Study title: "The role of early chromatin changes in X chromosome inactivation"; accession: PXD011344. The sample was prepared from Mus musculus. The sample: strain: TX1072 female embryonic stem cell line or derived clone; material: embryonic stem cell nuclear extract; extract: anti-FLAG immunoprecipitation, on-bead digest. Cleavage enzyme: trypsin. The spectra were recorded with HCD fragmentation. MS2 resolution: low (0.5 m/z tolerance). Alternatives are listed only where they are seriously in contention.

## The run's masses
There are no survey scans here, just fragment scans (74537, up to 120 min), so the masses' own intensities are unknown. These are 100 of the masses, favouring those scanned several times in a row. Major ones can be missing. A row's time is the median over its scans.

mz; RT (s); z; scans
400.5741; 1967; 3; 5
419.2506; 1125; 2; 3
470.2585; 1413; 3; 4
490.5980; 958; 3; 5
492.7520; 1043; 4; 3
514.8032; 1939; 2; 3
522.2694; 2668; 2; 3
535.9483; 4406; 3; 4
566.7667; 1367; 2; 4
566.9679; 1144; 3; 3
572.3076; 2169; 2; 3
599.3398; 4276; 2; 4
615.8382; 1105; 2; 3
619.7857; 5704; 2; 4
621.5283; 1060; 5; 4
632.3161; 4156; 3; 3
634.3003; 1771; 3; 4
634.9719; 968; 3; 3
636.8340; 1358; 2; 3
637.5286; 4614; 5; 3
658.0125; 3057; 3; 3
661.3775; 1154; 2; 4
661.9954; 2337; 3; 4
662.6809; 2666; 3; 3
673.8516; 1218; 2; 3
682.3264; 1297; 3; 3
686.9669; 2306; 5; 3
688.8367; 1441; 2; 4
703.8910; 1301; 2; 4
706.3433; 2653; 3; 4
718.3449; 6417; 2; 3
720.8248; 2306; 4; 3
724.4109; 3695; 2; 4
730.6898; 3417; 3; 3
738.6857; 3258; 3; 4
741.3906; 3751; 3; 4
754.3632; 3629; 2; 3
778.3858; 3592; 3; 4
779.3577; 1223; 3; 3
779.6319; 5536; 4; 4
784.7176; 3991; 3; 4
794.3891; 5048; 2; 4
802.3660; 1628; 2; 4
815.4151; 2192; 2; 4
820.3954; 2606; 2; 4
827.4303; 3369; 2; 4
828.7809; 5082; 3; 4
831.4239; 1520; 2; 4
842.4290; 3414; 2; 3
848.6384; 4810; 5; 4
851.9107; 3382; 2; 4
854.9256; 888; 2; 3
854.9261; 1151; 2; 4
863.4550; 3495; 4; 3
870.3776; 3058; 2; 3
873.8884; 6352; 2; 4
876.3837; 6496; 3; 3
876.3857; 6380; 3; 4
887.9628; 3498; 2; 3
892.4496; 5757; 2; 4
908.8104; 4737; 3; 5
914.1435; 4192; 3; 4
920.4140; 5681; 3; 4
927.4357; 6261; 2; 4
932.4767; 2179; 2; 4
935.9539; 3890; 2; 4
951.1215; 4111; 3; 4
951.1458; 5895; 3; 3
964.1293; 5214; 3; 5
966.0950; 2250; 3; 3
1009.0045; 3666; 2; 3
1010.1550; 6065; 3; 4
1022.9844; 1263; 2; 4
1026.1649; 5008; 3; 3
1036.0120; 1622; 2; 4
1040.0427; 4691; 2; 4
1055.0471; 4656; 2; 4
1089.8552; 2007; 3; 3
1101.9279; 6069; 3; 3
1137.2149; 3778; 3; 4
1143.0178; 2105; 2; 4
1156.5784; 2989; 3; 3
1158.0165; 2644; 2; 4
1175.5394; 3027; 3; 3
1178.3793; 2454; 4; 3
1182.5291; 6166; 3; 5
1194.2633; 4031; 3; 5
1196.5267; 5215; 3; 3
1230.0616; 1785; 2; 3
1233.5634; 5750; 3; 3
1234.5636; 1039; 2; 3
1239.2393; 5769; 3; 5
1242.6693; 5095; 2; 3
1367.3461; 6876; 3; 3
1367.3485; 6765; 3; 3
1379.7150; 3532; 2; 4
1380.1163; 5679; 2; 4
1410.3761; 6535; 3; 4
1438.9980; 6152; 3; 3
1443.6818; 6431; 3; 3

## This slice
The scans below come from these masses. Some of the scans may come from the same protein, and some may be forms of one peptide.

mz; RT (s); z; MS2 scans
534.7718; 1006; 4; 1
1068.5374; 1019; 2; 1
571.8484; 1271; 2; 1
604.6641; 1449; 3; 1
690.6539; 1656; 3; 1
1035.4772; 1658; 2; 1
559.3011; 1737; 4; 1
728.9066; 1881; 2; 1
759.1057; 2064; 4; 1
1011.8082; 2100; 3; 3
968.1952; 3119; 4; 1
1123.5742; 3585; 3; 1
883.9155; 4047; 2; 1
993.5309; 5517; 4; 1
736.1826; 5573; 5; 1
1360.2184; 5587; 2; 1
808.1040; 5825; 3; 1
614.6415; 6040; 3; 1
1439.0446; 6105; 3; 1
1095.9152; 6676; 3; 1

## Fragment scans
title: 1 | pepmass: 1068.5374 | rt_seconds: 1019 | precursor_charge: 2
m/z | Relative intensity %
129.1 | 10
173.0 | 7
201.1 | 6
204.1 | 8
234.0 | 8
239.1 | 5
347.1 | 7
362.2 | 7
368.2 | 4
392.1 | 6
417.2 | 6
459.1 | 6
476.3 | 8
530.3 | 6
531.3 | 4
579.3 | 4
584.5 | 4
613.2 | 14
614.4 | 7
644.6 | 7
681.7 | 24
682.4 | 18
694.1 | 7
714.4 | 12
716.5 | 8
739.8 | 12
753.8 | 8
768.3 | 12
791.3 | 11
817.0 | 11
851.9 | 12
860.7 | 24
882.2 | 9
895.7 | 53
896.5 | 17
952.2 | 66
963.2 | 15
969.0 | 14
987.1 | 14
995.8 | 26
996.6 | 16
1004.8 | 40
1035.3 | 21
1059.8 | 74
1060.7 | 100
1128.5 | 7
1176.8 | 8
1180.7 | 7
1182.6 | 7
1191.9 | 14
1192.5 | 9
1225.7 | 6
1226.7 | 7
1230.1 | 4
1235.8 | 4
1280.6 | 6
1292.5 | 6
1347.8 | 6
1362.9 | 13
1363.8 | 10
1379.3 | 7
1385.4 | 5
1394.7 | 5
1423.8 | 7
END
Marked peaks: 1059.8 is parent-H2O++, 952.2 is b16++, 895.7 is b15++, 995.8 is b17++, 860.7 is y14++, 613.2 is y5, 1362.9 is y11, 714.4 is y6, 739.8 is y12++, 129.1 is y1-H2O, 1363.8 is y11 M+1, 476.3 is y4, 614.4 is y5 M+1, 347.1 is y3, 173.0 is a2, 1225.7 is y10, 417.2 is b4, 1292.5 is b11-NH3, 530.3 is b5, 201.1 is b2, 1394.7 is a12
Match: SISEIEDHNRQLTHELSK
ID confidence: almost certain
Not ruled out: n/a

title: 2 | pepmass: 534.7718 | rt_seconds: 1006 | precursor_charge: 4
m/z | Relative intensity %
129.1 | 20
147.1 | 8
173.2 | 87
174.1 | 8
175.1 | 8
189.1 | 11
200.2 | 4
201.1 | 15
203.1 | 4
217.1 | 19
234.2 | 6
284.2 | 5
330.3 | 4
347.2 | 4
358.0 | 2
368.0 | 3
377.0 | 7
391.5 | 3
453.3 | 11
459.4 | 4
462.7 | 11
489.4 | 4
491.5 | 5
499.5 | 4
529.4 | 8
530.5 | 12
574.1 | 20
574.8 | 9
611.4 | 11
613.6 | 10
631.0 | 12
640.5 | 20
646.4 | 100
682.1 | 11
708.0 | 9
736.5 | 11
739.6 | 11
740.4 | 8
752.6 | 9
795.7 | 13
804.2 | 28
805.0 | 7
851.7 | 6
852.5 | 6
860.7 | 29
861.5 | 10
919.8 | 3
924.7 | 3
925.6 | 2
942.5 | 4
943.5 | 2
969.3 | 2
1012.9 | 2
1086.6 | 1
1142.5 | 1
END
Same neutral mass as scan 1, in a different charge state and at about the same time. The peaks in common include that scan's b2, y3, y12++ and y14++.
Marked peaks: 646.4 is y16+++, 173.2 is a2, 860.7 is y14++, 804.2 is y13++, 201.1 is b2, 682.1 is y11++, 739.6 is y12++, 613.6 is y5 or y10++, 147.1 is y1, 851.7 is y14-H2O++, 234.2 is y2, 347.2 is y3, 459.4 is y4-NH3, 358.0 is y6++
Match: SISEIEDHNRQLTHELSK
ID confidence: almost certain
Not ruled out: n/a

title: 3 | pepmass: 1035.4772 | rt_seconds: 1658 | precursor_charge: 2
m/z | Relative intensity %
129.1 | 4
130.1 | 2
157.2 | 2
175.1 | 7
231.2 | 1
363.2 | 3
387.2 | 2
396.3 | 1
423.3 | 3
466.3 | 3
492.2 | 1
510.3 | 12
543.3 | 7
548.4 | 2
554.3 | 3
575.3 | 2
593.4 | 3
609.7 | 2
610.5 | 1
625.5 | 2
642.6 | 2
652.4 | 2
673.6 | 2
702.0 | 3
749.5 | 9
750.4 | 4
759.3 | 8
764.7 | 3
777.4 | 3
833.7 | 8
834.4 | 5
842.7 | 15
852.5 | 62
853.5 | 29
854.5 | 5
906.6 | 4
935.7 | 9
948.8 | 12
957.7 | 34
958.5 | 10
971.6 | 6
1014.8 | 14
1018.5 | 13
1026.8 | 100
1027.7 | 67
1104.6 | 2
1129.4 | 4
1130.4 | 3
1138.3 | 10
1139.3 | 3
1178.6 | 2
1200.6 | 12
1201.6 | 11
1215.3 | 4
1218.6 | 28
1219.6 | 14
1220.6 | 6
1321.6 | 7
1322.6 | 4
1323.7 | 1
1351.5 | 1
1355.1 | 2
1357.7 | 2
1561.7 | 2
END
Marked peaks: 1026.8 is parent-H2O++, 852.5 is b8, 853.5 is b8 M+1, 1218.6 is y10, 842.7 is y14++, 1219.6 is y10 M+1, 948.8 is b17++, 1200.6 is y10-H2O, 749.5 is y6, 935.7 is y16++, 833.7 is y14-H2O++, 175.1 is y1, 543.3 is b5, 1321.6 is b12, 834.4 is b8-H2O, 750.4 is y6 M+1, 1322.6 is b12 M+1, 593.4 is y5, 363.2 is y3, 1104.6 is y9-NH3, 157.2 is y1-H2O, 387.2 is b4, 575.3 is y5-H2O, 1561.7 is b14-NH3, 492.2 is y4
Match: AEADRPPDPWADRTEMGR
ID confidence: almost certain
Not ruled out: n/a

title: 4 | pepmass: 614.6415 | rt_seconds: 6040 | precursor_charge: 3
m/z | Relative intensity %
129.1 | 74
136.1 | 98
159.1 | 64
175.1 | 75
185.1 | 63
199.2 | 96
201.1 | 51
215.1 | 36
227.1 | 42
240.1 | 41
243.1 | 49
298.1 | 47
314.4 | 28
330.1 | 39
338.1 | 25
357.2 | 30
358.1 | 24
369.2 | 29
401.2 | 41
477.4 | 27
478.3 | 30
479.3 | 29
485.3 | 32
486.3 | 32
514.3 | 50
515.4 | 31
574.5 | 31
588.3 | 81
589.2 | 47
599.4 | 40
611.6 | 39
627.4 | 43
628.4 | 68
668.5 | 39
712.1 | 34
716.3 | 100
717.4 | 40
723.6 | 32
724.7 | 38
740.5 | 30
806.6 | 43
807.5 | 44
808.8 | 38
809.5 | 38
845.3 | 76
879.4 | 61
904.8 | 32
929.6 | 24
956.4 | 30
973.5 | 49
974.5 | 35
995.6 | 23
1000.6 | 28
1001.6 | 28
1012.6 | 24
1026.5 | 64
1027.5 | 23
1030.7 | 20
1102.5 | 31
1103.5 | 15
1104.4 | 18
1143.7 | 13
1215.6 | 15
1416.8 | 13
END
Marked peaks: 716.3 is y5, 136.1 is imm(Y), 588.3 is y4, 845.3 is y6, 175.1 is y1, 185.1 is b2, 514.3 is b5, 973.5 is y7, 243.1 is y3++, 298.1 is b3, 627.4 is b6, 717.4 is y5 M+1, 974.5 is y7 M+1, 485.3 is y3, 1102.5 is y8, 740.5 is b7, 478.3 is y7-H2O++, 314.4 is b6++, 338.1 is y2, 1215.6 is y9, 1103.5 is y8 M+1
Match: LALTDILEQEQCFYR
ID confidence: almost certain
Not ruled out: n/a

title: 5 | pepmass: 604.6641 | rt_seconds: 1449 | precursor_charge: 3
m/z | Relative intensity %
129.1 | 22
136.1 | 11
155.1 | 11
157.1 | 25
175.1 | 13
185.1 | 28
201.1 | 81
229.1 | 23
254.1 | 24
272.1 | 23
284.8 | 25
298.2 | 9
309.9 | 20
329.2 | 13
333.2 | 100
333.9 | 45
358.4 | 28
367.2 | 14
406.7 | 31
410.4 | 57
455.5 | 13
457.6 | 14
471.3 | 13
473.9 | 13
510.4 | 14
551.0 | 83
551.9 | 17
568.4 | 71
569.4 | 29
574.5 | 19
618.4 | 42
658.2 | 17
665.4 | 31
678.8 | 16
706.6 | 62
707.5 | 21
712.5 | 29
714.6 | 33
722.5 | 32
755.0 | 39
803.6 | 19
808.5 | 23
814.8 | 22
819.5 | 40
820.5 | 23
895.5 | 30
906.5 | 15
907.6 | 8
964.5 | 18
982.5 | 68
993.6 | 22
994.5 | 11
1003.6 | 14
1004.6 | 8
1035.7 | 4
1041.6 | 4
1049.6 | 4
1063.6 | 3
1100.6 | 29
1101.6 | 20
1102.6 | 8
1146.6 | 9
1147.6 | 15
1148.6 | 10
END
Marked peaks: 333.2 is y7++, 551.0 is y12++, 568.4 is y6, 410.4 is y9++, 819.5 is y9, 714.6 is y16++, 722.5 is y8, 665.4 is y7, 1100.6 is y12, 712.5 is b8, 569.4 is y6 M+1, 185.1 is b2, 284.8 is y6++, 157.1 is a2 or y1-H2O, 254.1 is b3-H2O, 272.1 is b3, 820.5 is y9 M+1, 993.6 is b11, 814.8 is y18++, 1101.6 is y12 M+1, 574.5 is b13++, 678.8 is y15++, 1147.6 is b13, 906.5 is y10 or b10, 1003.6 is y11, 367.2 is b4-H2O, 329.2 is y3, 471.3 is y5, 175.1 is y1, 994.5 is b11 M+1, 1148.6 is b13 M+1, 1004.6 is y11 M+1
Match: SPSLAGKAPPSPGPPAAPGR
ID confidence: almost certain
Not ruled out: n/a

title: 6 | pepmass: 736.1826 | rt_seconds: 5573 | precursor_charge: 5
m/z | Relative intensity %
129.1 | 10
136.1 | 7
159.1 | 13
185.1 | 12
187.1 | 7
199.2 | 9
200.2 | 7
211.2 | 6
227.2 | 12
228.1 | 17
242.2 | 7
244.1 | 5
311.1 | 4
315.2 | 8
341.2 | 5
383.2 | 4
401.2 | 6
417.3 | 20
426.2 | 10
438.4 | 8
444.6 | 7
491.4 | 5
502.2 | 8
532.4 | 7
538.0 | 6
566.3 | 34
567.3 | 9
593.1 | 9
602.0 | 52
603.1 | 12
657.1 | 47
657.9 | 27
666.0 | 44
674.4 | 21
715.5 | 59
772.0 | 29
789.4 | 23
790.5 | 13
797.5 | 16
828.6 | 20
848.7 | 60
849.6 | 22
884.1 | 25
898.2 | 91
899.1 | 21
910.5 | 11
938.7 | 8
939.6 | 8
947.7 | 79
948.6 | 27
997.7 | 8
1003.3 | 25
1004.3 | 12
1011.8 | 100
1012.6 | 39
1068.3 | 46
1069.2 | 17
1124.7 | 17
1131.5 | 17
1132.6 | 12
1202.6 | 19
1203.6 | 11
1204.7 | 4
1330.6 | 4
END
Marked peaks: 1011.8 is b19++, 898.2 is b17++, 947.7 is b18++, 848.7 is b16++, 715.5 is y14++, 602.0 is y12++, 1068.3 is b20++, 666.0 is y13++, 566.3 is y11++, 772.0 is y15++, 789.4 is y7, 674.4 is y6, 828.6 is y16++, 417.3 is y3, 1202.6 is y12, 1131.5 is y11, 1124.7 is b21++, 797.5 is b7, 790.5 is y7 M+1, 159.1 is imm(W), 1132.6 is y11 M+1, 1203.6 is y12 M+1, 910.5 is b8, 129.1 is y1-H2O, 938.7 is b18-H2O++, 502.2 is y9++, 532.4 is y4, 538.0 is y10++, 401.2 is b4, 491.4 is b9++, 1330.6 is y13, 383.2 is b4-H2O
Match: KGNTPLWLASNGGHFDVVQLLVQAGADVDAADNRK
ID confidence: almost certain
Not ruled out: n/a

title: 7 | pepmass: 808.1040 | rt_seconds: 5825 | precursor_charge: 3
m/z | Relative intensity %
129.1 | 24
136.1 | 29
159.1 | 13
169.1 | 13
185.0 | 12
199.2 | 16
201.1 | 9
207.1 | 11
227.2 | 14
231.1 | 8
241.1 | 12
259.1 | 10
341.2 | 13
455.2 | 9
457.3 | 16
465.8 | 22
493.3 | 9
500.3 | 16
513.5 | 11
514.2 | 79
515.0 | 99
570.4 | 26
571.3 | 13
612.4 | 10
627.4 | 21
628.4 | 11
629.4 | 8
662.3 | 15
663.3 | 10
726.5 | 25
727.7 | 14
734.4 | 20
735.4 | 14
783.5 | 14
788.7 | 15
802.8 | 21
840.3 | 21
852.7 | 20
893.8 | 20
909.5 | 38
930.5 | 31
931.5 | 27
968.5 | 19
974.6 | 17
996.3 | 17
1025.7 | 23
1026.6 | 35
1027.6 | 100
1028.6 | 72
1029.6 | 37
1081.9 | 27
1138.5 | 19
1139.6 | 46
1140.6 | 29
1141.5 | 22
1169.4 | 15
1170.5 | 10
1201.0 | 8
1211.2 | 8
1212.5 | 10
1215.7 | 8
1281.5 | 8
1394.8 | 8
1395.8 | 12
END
Marked peaks: 1027.6 is y11, 514.2 is y11++ or b11++, 1028.6 is y11 M+1, 1139.6 is b12, 1026.6 is b11, 930.5 is y10, 1140.6 is b12 M+1, 465.8 is y10++, 734.4 is y8, 662.3 is b14++, 1395.8 is y15, 493.3 is b6, 1394.8 is b15
Match: GPPPGSPEPPILLAAPPVASACLGGR isolated at M+1
ID confidence: highly likely
Not ruled out: n/a

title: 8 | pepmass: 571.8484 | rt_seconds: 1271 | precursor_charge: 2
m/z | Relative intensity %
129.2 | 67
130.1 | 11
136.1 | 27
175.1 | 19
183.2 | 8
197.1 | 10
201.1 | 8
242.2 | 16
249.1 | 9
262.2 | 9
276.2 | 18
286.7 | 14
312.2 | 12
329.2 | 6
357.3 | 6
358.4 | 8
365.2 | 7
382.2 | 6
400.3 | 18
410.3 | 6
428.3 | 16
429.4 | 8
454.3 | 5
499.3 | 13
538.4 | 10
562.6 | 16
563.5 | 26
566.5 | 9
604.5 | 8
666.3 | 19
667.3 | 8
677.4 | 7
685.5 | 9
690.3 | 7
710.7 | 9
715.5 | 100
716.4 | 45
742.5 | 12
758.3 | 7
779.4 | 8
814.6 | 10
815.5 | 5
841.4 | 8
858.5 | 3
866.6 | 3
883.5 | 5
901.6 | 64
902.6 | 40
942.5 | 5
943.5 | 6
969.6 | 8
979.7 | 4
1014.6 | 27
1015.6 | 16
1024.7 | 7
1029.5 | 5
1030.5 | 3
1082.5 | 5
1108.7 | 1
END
Marked peaks: 715.5 is y7, 901.6 is y9, 716.4 is y7 M+1, 902.6 is y9 M+1, 1014.6 is y10, 175.1 is y1, 666.3 is b7-NH3, 400.3 is a4, 428.3 is b4, 242.2 is b2, 1015.6 is y10 M+1, 312.2 is b3-NH3, 814.6 is y8, 262.2 is y2, 667.3 is b7-NH3 M+1, 358.4 is y7++, 329.2 is b3, 410.3 is b4-H2O, 815.5 is y8 M+1, 883.5 is y9-H2O
Match: KLSVPASVVSR
ID confidence: highly likely
Not ruled out: n/a

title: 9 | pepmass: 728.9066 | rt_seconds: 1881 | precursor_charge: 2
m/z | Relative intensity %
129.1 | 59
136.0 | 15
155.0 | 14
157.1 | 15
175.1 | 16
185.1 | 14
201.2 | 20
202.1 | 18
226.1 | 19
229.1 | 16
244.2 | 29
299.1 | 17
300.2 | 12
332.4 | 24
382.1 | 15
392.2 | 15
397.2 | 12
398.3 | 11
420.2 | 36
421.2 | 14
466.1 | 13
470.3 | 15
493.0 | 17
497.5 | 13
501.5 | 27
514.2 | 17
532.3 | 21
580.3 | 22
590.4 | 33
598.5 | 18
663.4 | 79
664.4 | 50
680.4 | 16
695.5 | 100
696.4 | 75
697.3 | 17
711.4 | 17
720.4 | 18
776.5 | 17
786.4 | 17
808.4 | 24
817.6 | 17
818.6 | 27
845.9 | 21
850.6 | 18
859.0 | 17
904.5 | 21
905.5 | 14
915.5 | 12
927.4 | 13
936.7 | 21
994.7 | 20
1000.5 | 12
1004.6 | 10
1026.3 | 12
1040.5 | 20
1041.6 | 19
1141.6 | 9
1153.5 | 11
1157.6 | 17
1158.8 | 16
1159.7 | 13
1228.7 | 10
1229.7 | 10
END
Marked peaks: 695.5 is y6, 129.1 is y1-H2O, 501.5 is y4, 808.4 is y7, 532.3 is b5-H2O, 201.2 is a2, 994.7 is y9, 598.5 is y5, 229.1 is b2, 1228.7 is y11, 1141.6 is y10
Match: VESFSVIPPPKEK
ID confidence: almost certain
Not ruled out: n/a

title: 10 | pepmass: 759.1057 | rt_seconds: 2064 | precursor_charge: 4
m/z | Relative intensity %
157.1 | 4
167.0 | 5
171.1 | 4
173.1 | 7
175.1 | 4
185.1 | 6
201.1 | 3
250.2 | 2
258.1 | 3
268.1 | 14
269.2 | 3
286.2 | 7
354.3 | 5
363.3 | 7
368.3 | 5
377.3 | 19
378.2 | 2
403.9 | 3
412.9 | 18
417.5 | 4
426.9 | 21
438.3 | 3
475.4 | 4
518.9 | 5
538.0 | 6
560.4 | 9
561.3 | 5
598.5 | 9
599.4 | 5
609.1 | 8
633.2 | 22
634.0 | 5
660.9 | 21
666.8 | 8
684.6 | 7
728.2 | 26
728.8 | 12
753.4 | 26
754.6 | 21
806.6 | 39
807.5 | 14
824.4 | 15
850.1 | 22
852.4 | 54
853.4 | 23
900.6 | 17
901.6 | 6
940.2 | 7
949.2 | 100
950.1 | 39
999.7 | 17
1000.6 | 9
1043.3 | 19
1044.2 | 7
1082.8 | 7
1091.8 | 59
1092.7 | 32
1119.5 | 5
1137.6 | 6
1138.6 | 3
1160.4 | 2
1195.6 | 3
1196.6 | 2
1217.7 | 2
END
Marked peaks: 949.2 is y17++, 1091.8 is y20++, 852.4 is b8, 806.6 is y14++, 753.4 is b7, 728.2 is y20+++, 853.4 is b8 M+1, 633.2 is y17+++, 850.1 is y15++, 426.9 is b8++, 1043.3 is y19++, 377.3 is b7++, 999.7 is y18++, 900.6 is y16++, 824.4 is a8, 560.4 is b11-H2O++, 598.5 is y10++, 1137.6 is b11, 1119.5 is b11-H2O, 518.9 is b10++, 175.1 is y1, 475.4 is b9++, 1195.6 is y10, 1138.6 is b11 M+1, 1196.6 is y10 M+1
Match: EGTGRDHVPSTPTSPFGDSMESSTELRR
ID confidence: highly likely
Not ruled out: n/a

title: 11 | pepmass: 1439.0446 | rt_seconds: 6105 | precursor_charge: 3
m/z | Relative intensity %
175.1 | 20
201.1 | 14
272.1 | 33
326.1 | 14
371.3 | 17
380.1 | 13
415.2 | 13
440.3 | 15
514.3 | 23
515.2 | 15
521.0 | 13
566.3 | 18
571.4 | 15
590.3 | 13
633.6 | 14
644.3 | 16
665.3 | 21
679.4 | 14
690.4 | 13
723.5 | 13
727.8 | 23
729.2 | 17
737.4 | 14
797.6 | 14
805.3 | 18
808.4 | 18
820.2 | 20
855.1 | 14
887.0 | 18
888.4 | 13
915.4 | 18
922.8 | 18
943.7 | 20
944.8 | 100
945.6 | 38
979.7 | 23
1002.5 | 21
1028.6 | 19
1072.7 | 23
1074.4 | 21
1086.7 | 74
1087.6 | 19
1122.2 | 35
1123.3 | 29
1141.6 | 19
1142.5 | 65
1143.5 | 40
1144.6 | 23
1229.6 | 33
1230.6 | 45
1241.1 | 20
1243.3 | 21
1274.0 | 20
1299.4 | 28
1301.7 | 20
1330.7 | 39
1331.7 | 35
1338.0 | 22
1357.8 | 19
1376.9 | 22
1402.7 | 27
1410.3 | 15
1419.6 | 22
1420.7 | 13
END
Marked peaks: 1086.7 is y20++, 1142.5 is y10, 1143.5 is y10 M+1, 1330.7 is y12, 1331.7 is y12 M+1, 272.1 is y2, 1229.6 is y11, 1402.7 is b13-NH3, 1419.6 is b13, 665.3 is b7, 175.1 is y1, 1028.6 is b10, 1141.6 is b11, 566.3 is b6, 915.4 is b9, 371.3 is y3, 571.4 is b11++, 1420.7 is b13 M+1
Match: GGHTNVVSYLLDYPNNVLSVPTTDVSQLTSPSQDESQVPR isolated at M+1
ID confidence: about even
Not ruled out: GGHTNVVSYLLDYPN[Deamidated]NVLSVPTTDVSQLTSPSQDESQVPR (less likely); GGHTNVVSYLLDYPNN[Deamidated]VLSVPTTDVSQLTSPSQDESQVPR (less likely)

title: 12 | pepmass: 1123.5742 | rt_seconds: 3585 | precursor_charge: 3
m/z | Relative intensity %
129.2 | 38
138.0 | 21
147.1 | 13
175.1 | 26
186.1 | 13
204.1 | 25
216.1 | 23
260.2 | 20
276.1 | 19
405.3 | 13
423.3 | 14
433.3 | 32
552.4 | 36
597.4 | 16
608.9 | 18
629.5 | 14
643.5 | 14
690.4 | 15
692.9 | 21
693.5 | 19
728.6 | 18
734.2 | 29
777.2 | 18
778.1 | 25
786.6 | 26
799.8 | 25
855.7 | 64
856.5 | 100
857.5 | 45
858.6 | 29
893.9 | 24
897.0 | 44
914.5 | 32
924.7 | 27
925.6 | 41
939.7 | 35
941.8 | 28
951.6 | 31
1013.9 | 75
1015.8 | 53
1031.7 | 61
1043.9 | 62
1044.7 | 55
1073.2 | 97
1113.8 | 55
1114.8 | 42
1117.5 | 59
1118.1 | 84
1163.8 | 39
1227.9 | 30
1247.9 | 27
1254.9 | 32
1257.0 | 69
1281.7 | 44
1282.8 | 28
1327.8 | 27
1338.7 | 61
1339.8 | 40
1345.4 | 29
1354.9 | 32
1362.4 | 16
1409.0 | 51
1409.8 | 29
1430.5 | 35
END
Marked peaks: 856.5 is y7, 1257.0 is b24++, 855.7 is y17++, 1043.9 is b19++, 1338.7 is y13, 1031.7 is y29+++, 1117.5 is parent-H2O+++, 1113.8 is y10, 1015.8 is b18++, 1409.0 is y27++, 857.5 is y7 M+1, 1281.7 is y12, 1114.8 is y10 M+1, 1339.8 is y13 M+1, 1163.8 is b22++, 129.2 is y1-H2O, 552.4 is b4, 939.7 is y27+++, 914.5 is b7, 951.6 is b17++, 1227.9 is y24++, 734.2 is y14++, 1282.8 is y12 M+1, 941.8 is y19++, 786.6 is b6, 260.2 is y2, 276.1 is b2, 423.3 is b3, 405.3 is b3-H2O, 147.1 is y1
Match: FKFEPHQESGWLGDGVSKGPAASVPLQEELK isolated at M+1
ID confidence: almost certain
Not ruled out: n/a

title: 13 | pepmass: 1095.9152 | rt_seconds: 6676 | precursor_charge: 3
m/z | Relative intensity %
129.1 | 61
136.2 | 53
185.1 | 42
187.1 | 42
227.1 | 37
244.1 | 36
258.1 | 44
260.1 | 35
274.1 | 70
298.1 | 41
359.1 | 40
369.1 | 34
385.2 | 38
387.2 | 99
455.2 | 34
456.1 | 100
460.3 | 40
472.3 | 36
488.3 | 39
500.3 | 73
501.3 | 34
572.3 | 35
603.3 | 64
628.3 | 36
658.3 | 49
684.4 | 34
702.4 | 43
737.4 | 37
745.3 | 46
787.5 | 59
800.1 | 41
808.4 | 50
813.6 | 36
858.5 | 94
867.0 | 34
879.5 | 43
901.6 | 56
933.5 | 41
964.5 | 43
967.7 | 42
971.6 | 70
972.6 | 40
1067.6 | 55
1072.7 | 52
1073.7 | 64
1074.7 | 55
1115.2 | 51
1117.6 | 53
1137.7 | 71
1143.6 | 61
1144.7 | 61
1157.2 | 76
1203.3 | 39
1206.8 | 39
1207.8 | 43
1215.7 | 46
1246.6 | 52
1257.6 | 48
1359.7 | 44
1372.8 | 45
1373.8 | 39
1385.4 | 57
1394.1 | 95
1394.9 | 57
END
Marked peaks: 387.2 is b4, 1394.1 is y26++, 858.5 is y8, 500.3 is b5, 1137.7 is b11, 971.6 is y9, 274.1 is b3, 1143.6 is y11, 129.1 is y1-H2O, 787.5 is y7, 1072.7 is y10, 658.3 is y6, 1257.6 is y12, 1372.8 is y13, 972.6 is y9 M+1, 1373.8 is y13 M+1, 488.3 is y4, 260.1 is y2, 369.1 is b4-H2O
Match: SGELLPGDRLVSVNEFSLDNATLAEAVEVLK
ID confidence: almost certain
Not ruled out: n/a

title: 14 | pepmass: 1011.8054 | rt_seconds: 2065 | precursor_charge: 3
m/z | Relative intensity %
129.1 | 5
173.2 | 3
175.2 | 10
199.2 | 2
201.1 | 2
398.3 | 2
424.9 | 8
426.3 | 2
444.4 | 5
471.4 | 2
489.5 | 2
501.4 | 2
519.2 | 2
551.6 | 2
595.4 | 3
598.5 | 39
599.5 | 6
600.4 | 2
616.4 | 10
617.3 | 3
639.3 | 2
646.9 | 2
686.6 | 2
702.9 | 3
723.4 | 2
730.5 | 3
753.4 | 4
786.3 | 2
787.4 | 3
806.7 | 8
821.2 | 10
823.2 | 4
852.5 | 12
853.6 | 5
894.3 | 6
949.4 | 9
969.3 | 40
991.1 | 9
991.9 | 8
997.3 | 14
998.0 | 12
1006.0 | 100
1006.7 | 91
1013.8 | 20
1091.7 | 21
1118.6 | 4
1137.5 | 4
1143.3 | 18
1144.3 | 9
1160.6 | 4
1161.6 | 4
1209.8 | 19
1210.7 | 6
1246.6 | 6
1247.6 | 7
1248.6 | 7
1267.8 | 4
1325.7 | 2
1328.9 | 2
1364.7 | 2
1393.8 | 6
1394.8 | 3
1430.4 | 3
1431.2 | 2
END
Same neutral mass as scan 10, in a different charge state and at about the same time. Recurring here: scan 10's b7, b8, b11, y1, y10++, y14++ and y20++.
Marked peaks: 1006.0 is parent-H2O+++, 969.3 is y27+++, 598.5 is y10++, 1091.7 is y20++, 1209.8 is y22++, 852.5 is b8, 821.2 is b24+++, 175.2 is y1, 616.4 is b6, 949.4 is b9 or y17++, 424.9 is y7++, 806.7 is y14++, 853.6 is b8 M+1, 444.4 is y3, 753.4 is b7, 1137.5 is b11, 617.3 is b6 M+1, 702.9 is b14-H2O++, 1430.4 is b27++, 1364.7 is y25-H2O++, 489.5 is y8++, 501.4 is b5, 426.3 is y3-H2O
Match: EGTGRDHVPSTPTSPFGDSMESSTELRR
ID confidence: almost certain
Not ruled out: n/a

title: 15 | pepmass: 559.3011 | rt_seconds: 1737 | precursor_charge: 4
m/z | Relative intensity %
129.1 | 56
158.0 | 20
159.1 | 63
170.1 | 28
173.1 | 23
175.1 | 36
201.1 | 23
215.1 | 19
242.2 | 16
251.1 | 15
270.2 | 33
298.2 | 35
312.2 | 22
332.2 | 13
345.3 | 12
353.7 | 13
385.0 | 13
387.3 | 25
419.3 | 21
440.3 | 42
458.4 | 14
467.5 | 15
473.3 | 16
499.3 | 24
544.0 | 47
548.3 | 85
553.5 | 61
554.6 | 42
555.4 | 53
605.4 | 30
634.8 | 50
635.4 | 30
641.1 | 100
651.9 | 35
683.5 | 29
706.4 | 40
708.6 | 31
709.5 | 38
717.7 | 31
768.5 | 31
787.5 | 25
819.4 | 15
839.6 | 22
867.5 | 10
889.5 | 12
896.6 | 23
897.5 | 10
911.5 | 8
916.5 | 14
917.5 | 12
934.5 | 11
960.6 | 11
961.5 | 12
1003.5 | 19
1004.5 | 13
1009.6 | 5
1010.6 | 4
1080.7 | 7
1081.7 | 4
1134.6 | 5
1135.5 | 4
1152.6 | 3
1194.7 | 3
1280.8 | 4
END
Marked peaks: 641.1 is y11++, 159.1 is imm(W), 553.5 is y4, 440.3 is y3, 709.5 is y12++, 175.1 is y1, 298.2 is b2-NH3, 768.5 is y6, 683.5 is y17+++, 896.6 is y7, 839.6 is y14++, 158.0 is y1-NH3 or b2++, 473.3 is y12+++, 385.0 is y6++, 960.6 is y16++, 897.5 is y7 M+1, 1080.7 is y9, 1009.6 is y8, 1081.7 is y9 M+1, 1010.6 is y8 M+1, 1280.8 is y11
Match: WKELEMHSLALQNTLHKR
ID confidence: almost certain
Not ruled out: n/a

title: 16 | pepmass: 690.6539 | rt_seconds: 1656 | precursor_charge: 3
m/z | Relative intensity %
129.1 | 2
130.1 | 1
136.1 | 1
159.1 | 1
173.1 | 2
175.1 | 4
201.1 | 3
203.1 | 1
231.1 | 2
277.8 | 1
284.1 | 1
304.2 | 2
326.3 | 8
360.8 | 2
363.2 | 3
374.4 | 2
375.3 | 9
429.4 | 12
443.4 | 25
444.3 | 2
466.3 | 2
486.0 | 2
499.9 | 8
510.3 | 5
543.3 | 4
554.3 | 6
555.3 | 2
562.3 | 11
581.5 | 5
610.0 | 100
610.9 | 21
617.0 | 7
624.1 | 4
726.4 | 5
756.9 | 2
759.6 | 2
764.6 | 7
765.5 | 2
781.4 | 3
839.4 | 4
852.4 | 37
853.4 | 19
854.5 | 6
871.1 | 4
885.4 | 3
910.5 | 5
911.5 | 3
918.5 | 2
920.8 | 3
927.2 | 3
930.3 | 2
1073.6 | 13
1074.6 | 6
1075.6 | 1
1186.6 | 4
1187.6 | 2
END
Same neutral mass as scan 3, at another charge and at about the same time. Recurring here: scan 3's b5, b8, y1 and y3.
Marked peaks: 610.0 is y10++, 852.4 is b8, 853.4 is b8 M+1, 562.3 is y14+++, 375.3 is y6++, 764.6 is y13++, 624.1 is y16+++, 543.3 is b5, 175.1 is y1, 363.2 is y3, 201.1 is b2, 466.3 is b9-H2O++
Match: AEADRPPDPWADRTEMGR
ID confidence: highly likely
Not ruled out: n/a

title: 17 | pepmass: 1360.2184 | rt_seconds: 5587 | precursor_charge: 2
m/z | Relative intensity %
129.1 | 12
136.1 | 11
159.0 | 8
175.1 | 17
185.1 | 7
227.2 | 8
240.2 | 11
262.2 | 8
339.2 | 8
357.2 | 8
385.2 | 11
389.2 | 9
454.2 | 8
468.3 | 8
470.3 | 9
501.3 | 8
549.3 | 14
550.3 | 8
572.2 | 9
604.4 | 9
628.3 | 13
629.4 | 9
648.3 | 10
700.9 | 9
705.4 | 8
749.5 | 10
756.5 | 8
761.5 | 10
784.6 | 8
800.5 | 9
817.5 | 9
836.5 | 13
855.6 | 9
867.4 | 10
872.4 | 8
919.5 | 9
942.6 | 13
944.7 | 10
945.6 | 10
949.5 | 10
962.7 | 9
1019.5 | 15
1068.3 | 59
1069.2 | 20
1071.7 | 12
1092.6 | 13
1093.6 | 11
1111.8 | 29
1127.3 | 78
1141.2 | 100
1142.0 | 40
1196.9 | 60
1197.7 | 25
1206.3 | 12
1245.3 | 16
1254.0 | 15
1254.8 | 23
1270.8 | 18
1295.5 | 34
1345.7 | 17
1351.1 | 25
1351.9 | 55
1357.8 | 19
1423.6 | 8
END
Marked peaks: 1196.9 is y23++, 1068.3 is y20++, 1111.8 is y21++, 1351.1 is parent-H2O++, 1357.8 is y13, 175.1 is y1, 1245.3 is y24-H2O++, 1019.5 is b10 or y19++, 549.3 is y5, 942.6 is b18++, 836.5 is y8, 385.2 is b4, 949.5 is y9, 648.3 is y6, 749.5 is y7, 470.3 is a5, 919.5 is y17++, 357.2 is a4, 262.2 is y2, 185.1 is a2
Match: IVDGLSPLSHLTESSSFLSTVTSVSR
ID confidence: highly likely
Not ruled out: n/a

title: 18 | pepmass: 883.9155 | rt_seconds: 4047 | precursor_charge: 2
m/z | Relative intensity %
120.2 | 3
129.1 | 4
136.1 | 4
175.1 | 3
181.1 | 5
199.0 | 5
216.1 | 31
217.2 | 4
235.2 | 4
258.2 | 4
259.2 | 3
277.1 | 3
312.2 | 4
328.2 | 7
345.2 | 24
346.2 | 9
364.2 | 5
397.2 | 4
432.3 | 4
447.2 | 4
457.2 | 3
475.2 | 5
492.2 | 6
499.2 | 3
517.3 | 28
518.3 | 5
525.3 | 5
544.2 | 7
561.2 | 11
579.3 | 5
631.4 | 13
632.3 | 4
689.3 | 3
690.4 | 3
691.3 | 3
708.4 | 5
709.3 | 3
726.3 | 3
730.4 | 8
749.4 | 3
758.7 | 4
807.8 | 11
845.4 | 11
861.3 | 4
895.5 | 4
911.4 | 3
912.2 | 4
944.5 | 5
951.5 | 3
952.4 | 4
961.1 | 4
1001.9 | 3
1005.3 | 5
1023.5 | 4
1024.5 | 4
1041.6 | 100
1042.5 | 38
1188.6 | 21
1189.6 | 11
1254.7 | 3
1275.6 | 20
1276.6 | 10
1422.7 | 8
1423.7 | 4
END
Marked peaks: 1041.6 is y10, 1042.5 is y10 M+1, 216.1 is b2, 517.3 is y5, 345.2 is b3, 1188.6 is y11, 1275.6 is y12, 631.4 is y6, 1189.6 is y11 M+1, 561.2 is b5-H2O, 845.4 is y8, 1276.6 is y12 M+1, 1422.7 is y13, 730.4 is y7, 328.2 is b3-NH3, 492.2 is b4, 199.0 is b2-NH3, 579.3 is b5, 708.4 is b6-H2O, 518.3 is y5 M+1, 475.2 is b4-NH3, 944.5 is y9, 632.3 is y6 M+1, 1023.5 is y10-H2O, 129.1 is y1-H2O, 1423.7 is y13 M+1, 499.2 is y5-H2O, 726.3 is b6, 120.2 is imm(F)
Match: SQEFSFPVDVNPASDK
ID confidence: almost certain
Not ruled out: n/a

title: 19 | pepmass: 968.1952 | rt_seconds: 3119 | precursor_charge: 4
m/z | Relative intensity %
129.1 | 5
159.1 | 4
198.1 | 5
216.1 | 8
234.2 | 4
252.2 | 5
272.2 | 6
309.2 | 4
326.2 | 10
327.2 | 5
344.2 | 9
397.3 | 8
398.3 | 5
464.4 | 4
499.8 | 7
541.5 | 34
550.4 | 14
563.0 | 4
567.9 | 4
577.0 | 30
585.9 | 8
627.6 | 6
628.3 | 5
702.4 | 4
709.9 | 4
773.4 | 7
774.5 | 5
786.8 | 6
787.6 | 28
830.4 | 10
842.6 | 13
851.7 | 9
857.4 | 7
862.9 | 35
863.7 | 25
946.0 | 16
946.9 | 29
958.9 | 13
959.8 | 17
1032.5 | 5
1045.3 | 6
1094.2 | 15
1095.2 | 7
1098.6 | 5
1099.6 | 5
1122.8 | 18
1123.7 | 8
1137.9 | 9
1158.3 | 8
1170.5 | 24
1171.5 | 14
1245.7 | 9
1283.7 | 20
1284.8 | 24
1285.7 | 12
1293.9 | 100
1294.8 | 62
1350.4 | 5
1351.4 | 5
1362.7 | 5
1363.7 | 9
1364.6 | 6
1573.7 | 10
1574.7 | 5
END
Marked peaks: no ion series assigned
Match: no reliable match

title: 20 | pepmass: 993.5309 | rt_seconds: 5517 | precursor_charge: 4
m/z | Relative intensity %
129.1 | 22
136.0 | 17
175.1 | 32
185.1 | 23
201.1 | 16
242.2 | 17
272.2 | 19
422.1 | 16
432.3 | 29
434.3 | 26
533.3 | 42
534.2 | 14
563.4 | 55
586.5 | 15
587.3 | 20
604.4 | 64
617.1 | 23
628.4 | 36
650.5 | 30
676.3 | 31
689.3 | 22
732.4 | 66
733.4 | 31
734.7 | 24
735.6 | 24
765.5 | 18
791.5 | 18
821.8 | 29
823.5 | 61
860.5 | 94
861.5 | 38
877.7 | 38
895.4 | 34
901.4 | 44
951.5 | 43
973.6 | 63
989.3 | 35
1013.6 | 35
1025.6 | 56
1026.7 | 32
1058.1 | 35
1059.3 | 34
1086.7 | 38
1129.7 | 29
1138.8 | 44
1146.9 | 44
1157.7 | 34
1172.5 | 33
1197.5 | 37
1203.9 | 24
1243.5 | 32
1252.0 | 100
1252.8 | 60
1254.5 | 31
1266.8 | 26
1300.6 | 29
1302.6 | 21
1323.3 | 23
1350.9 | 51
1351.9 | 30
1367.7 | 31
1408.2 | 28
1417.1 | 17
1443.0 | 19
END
Marked peaks: 1252.0 is y23++, 860.5 is y8, 732.4 is y7, 604.4 is y6, 973.6 is y9, 823.5 is b7-H2O, 1025.6 is b9, 1350.9 is b24++, 1146.9 is y21++ or b31+++, 1138.8 is b10, 533.3 is y5, 861.5 is y8 M+1, 1086.7 is y10, 1157.7 is y11, 1026.7 is b9 M+1, 175.1 is y1, 733.4 is y7 M+1, 1367.7 is b12, 432.3 is y4, 1302.6 is y24++, 587.3 is y6-NH3, 1443.0 is b26++, 1417.1 is y26++, 242.2 is b2, 534.2 is y5 M+1
Match: LKENDQILAINDTPLDQNISHQQAIALLQQATGSLR isolated at M+1
ID confidence: about even
Not ruled out: LKENDQILAINDTPLDQN[Deamidated]ISHQQAIALLQQATGSLR (less likely); LKENDQILAINDTPLDQNISHQ[Deamidated]QAIALLQQATGSLR (less likely); LKENDQILAINDTPLDQ[Deamidated]NISHQQAIALLQQATGSLR (less likely)

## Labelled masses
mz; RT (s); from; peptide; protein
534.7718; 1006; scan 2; SISEIEDHNRQLTHELSK; Mtcl1
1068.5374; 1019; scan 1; SISEIEDHNRQLTHELSK; Mtcl1
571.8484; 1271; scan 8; KLSVPASVVSR; Ankhd1
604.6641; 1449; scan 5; SPSLAGKAPPSPGPPAAPGR; Mtcl1
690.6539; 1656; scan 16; AEADRPPDPWADRTEMGR; Mtcl1
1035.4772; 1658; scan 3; AEADRPPDPWADRTEMGR; Mtcl1
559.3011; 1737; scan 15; WKELEMHSLALQNTLHKR; Mtcl1
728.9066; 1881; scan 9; VESFSVIPPPKEK; Ankhd1
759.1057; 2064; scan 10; EGTGRDHVPSTPTSPFGDSMESSTELRR; Mtcl1
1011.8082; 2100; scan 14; EGTGRDHVPSTPTSPFGDSMESSTELRR; Mtcl1
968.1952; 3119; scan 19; not assigned; -
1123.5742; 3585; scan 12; FKFEPHQESGWLGDGVSKGPAASVPLQEELK isolated at M+1; Mtcl1
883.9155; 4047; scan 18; SQEFSFPVDVNPASDK; Ankhd1
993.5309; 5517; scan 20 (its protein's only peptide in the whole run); LKENDQILAINDTPLDQNISHQQAIALLQQATGSLR isolated at M+1 (only a guess); Patj, if the peptide is right (rests on one peptide)
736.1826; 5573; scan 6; KGNTPLWLASNGGHFDVVQLLVQAGADVDAADNRK; Ankhd1
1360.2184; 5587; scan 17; IVDGLSPLSHLTESSSFLSTVTSVSR; Mtcl1
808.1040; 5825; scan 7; GPPPGSPEPPILLAAPPVASACLGGR isolated at M+1; Mtcl1
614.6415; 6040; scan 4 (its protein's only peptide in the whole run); LALTDILEQEQCFYR; Taf2 (rests on one peptide)
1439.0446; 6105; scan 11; GGHTNVVSYLLDYPNNVLSVPTTDVSQLTSPSQDESQVPR isolated at M+1 (modification uncertain); Ankhd1
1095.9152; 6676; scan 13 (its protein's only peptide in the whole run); SGELLPGDRLVSVNEFSLDNATLAEAVEVLK; Patj (rests on one peptide)

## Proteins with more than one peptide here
- Scans 1, 2, 3, 5, 7, 10, 12, 14, 15, 16 and 17: 8 peptides of Microtubule cross-linking factor 1 (Mtcl1, Q3UHU5). These scans cover residues 74-93, 250-275, 601-628, 643-691, 886-911, 991-1008 and 1429-1446 of its 1945 residues.
- Scans 6, 8, 9, 11 and 18: 5 peptides of Ankyrin repeat and KH domain containing 1 (Ankhd1, E9PUR0). These scans cover residues 681-720, 1327-1361, 1612-1627, 1698-1708 and 2016-2028 of its 2548 residues.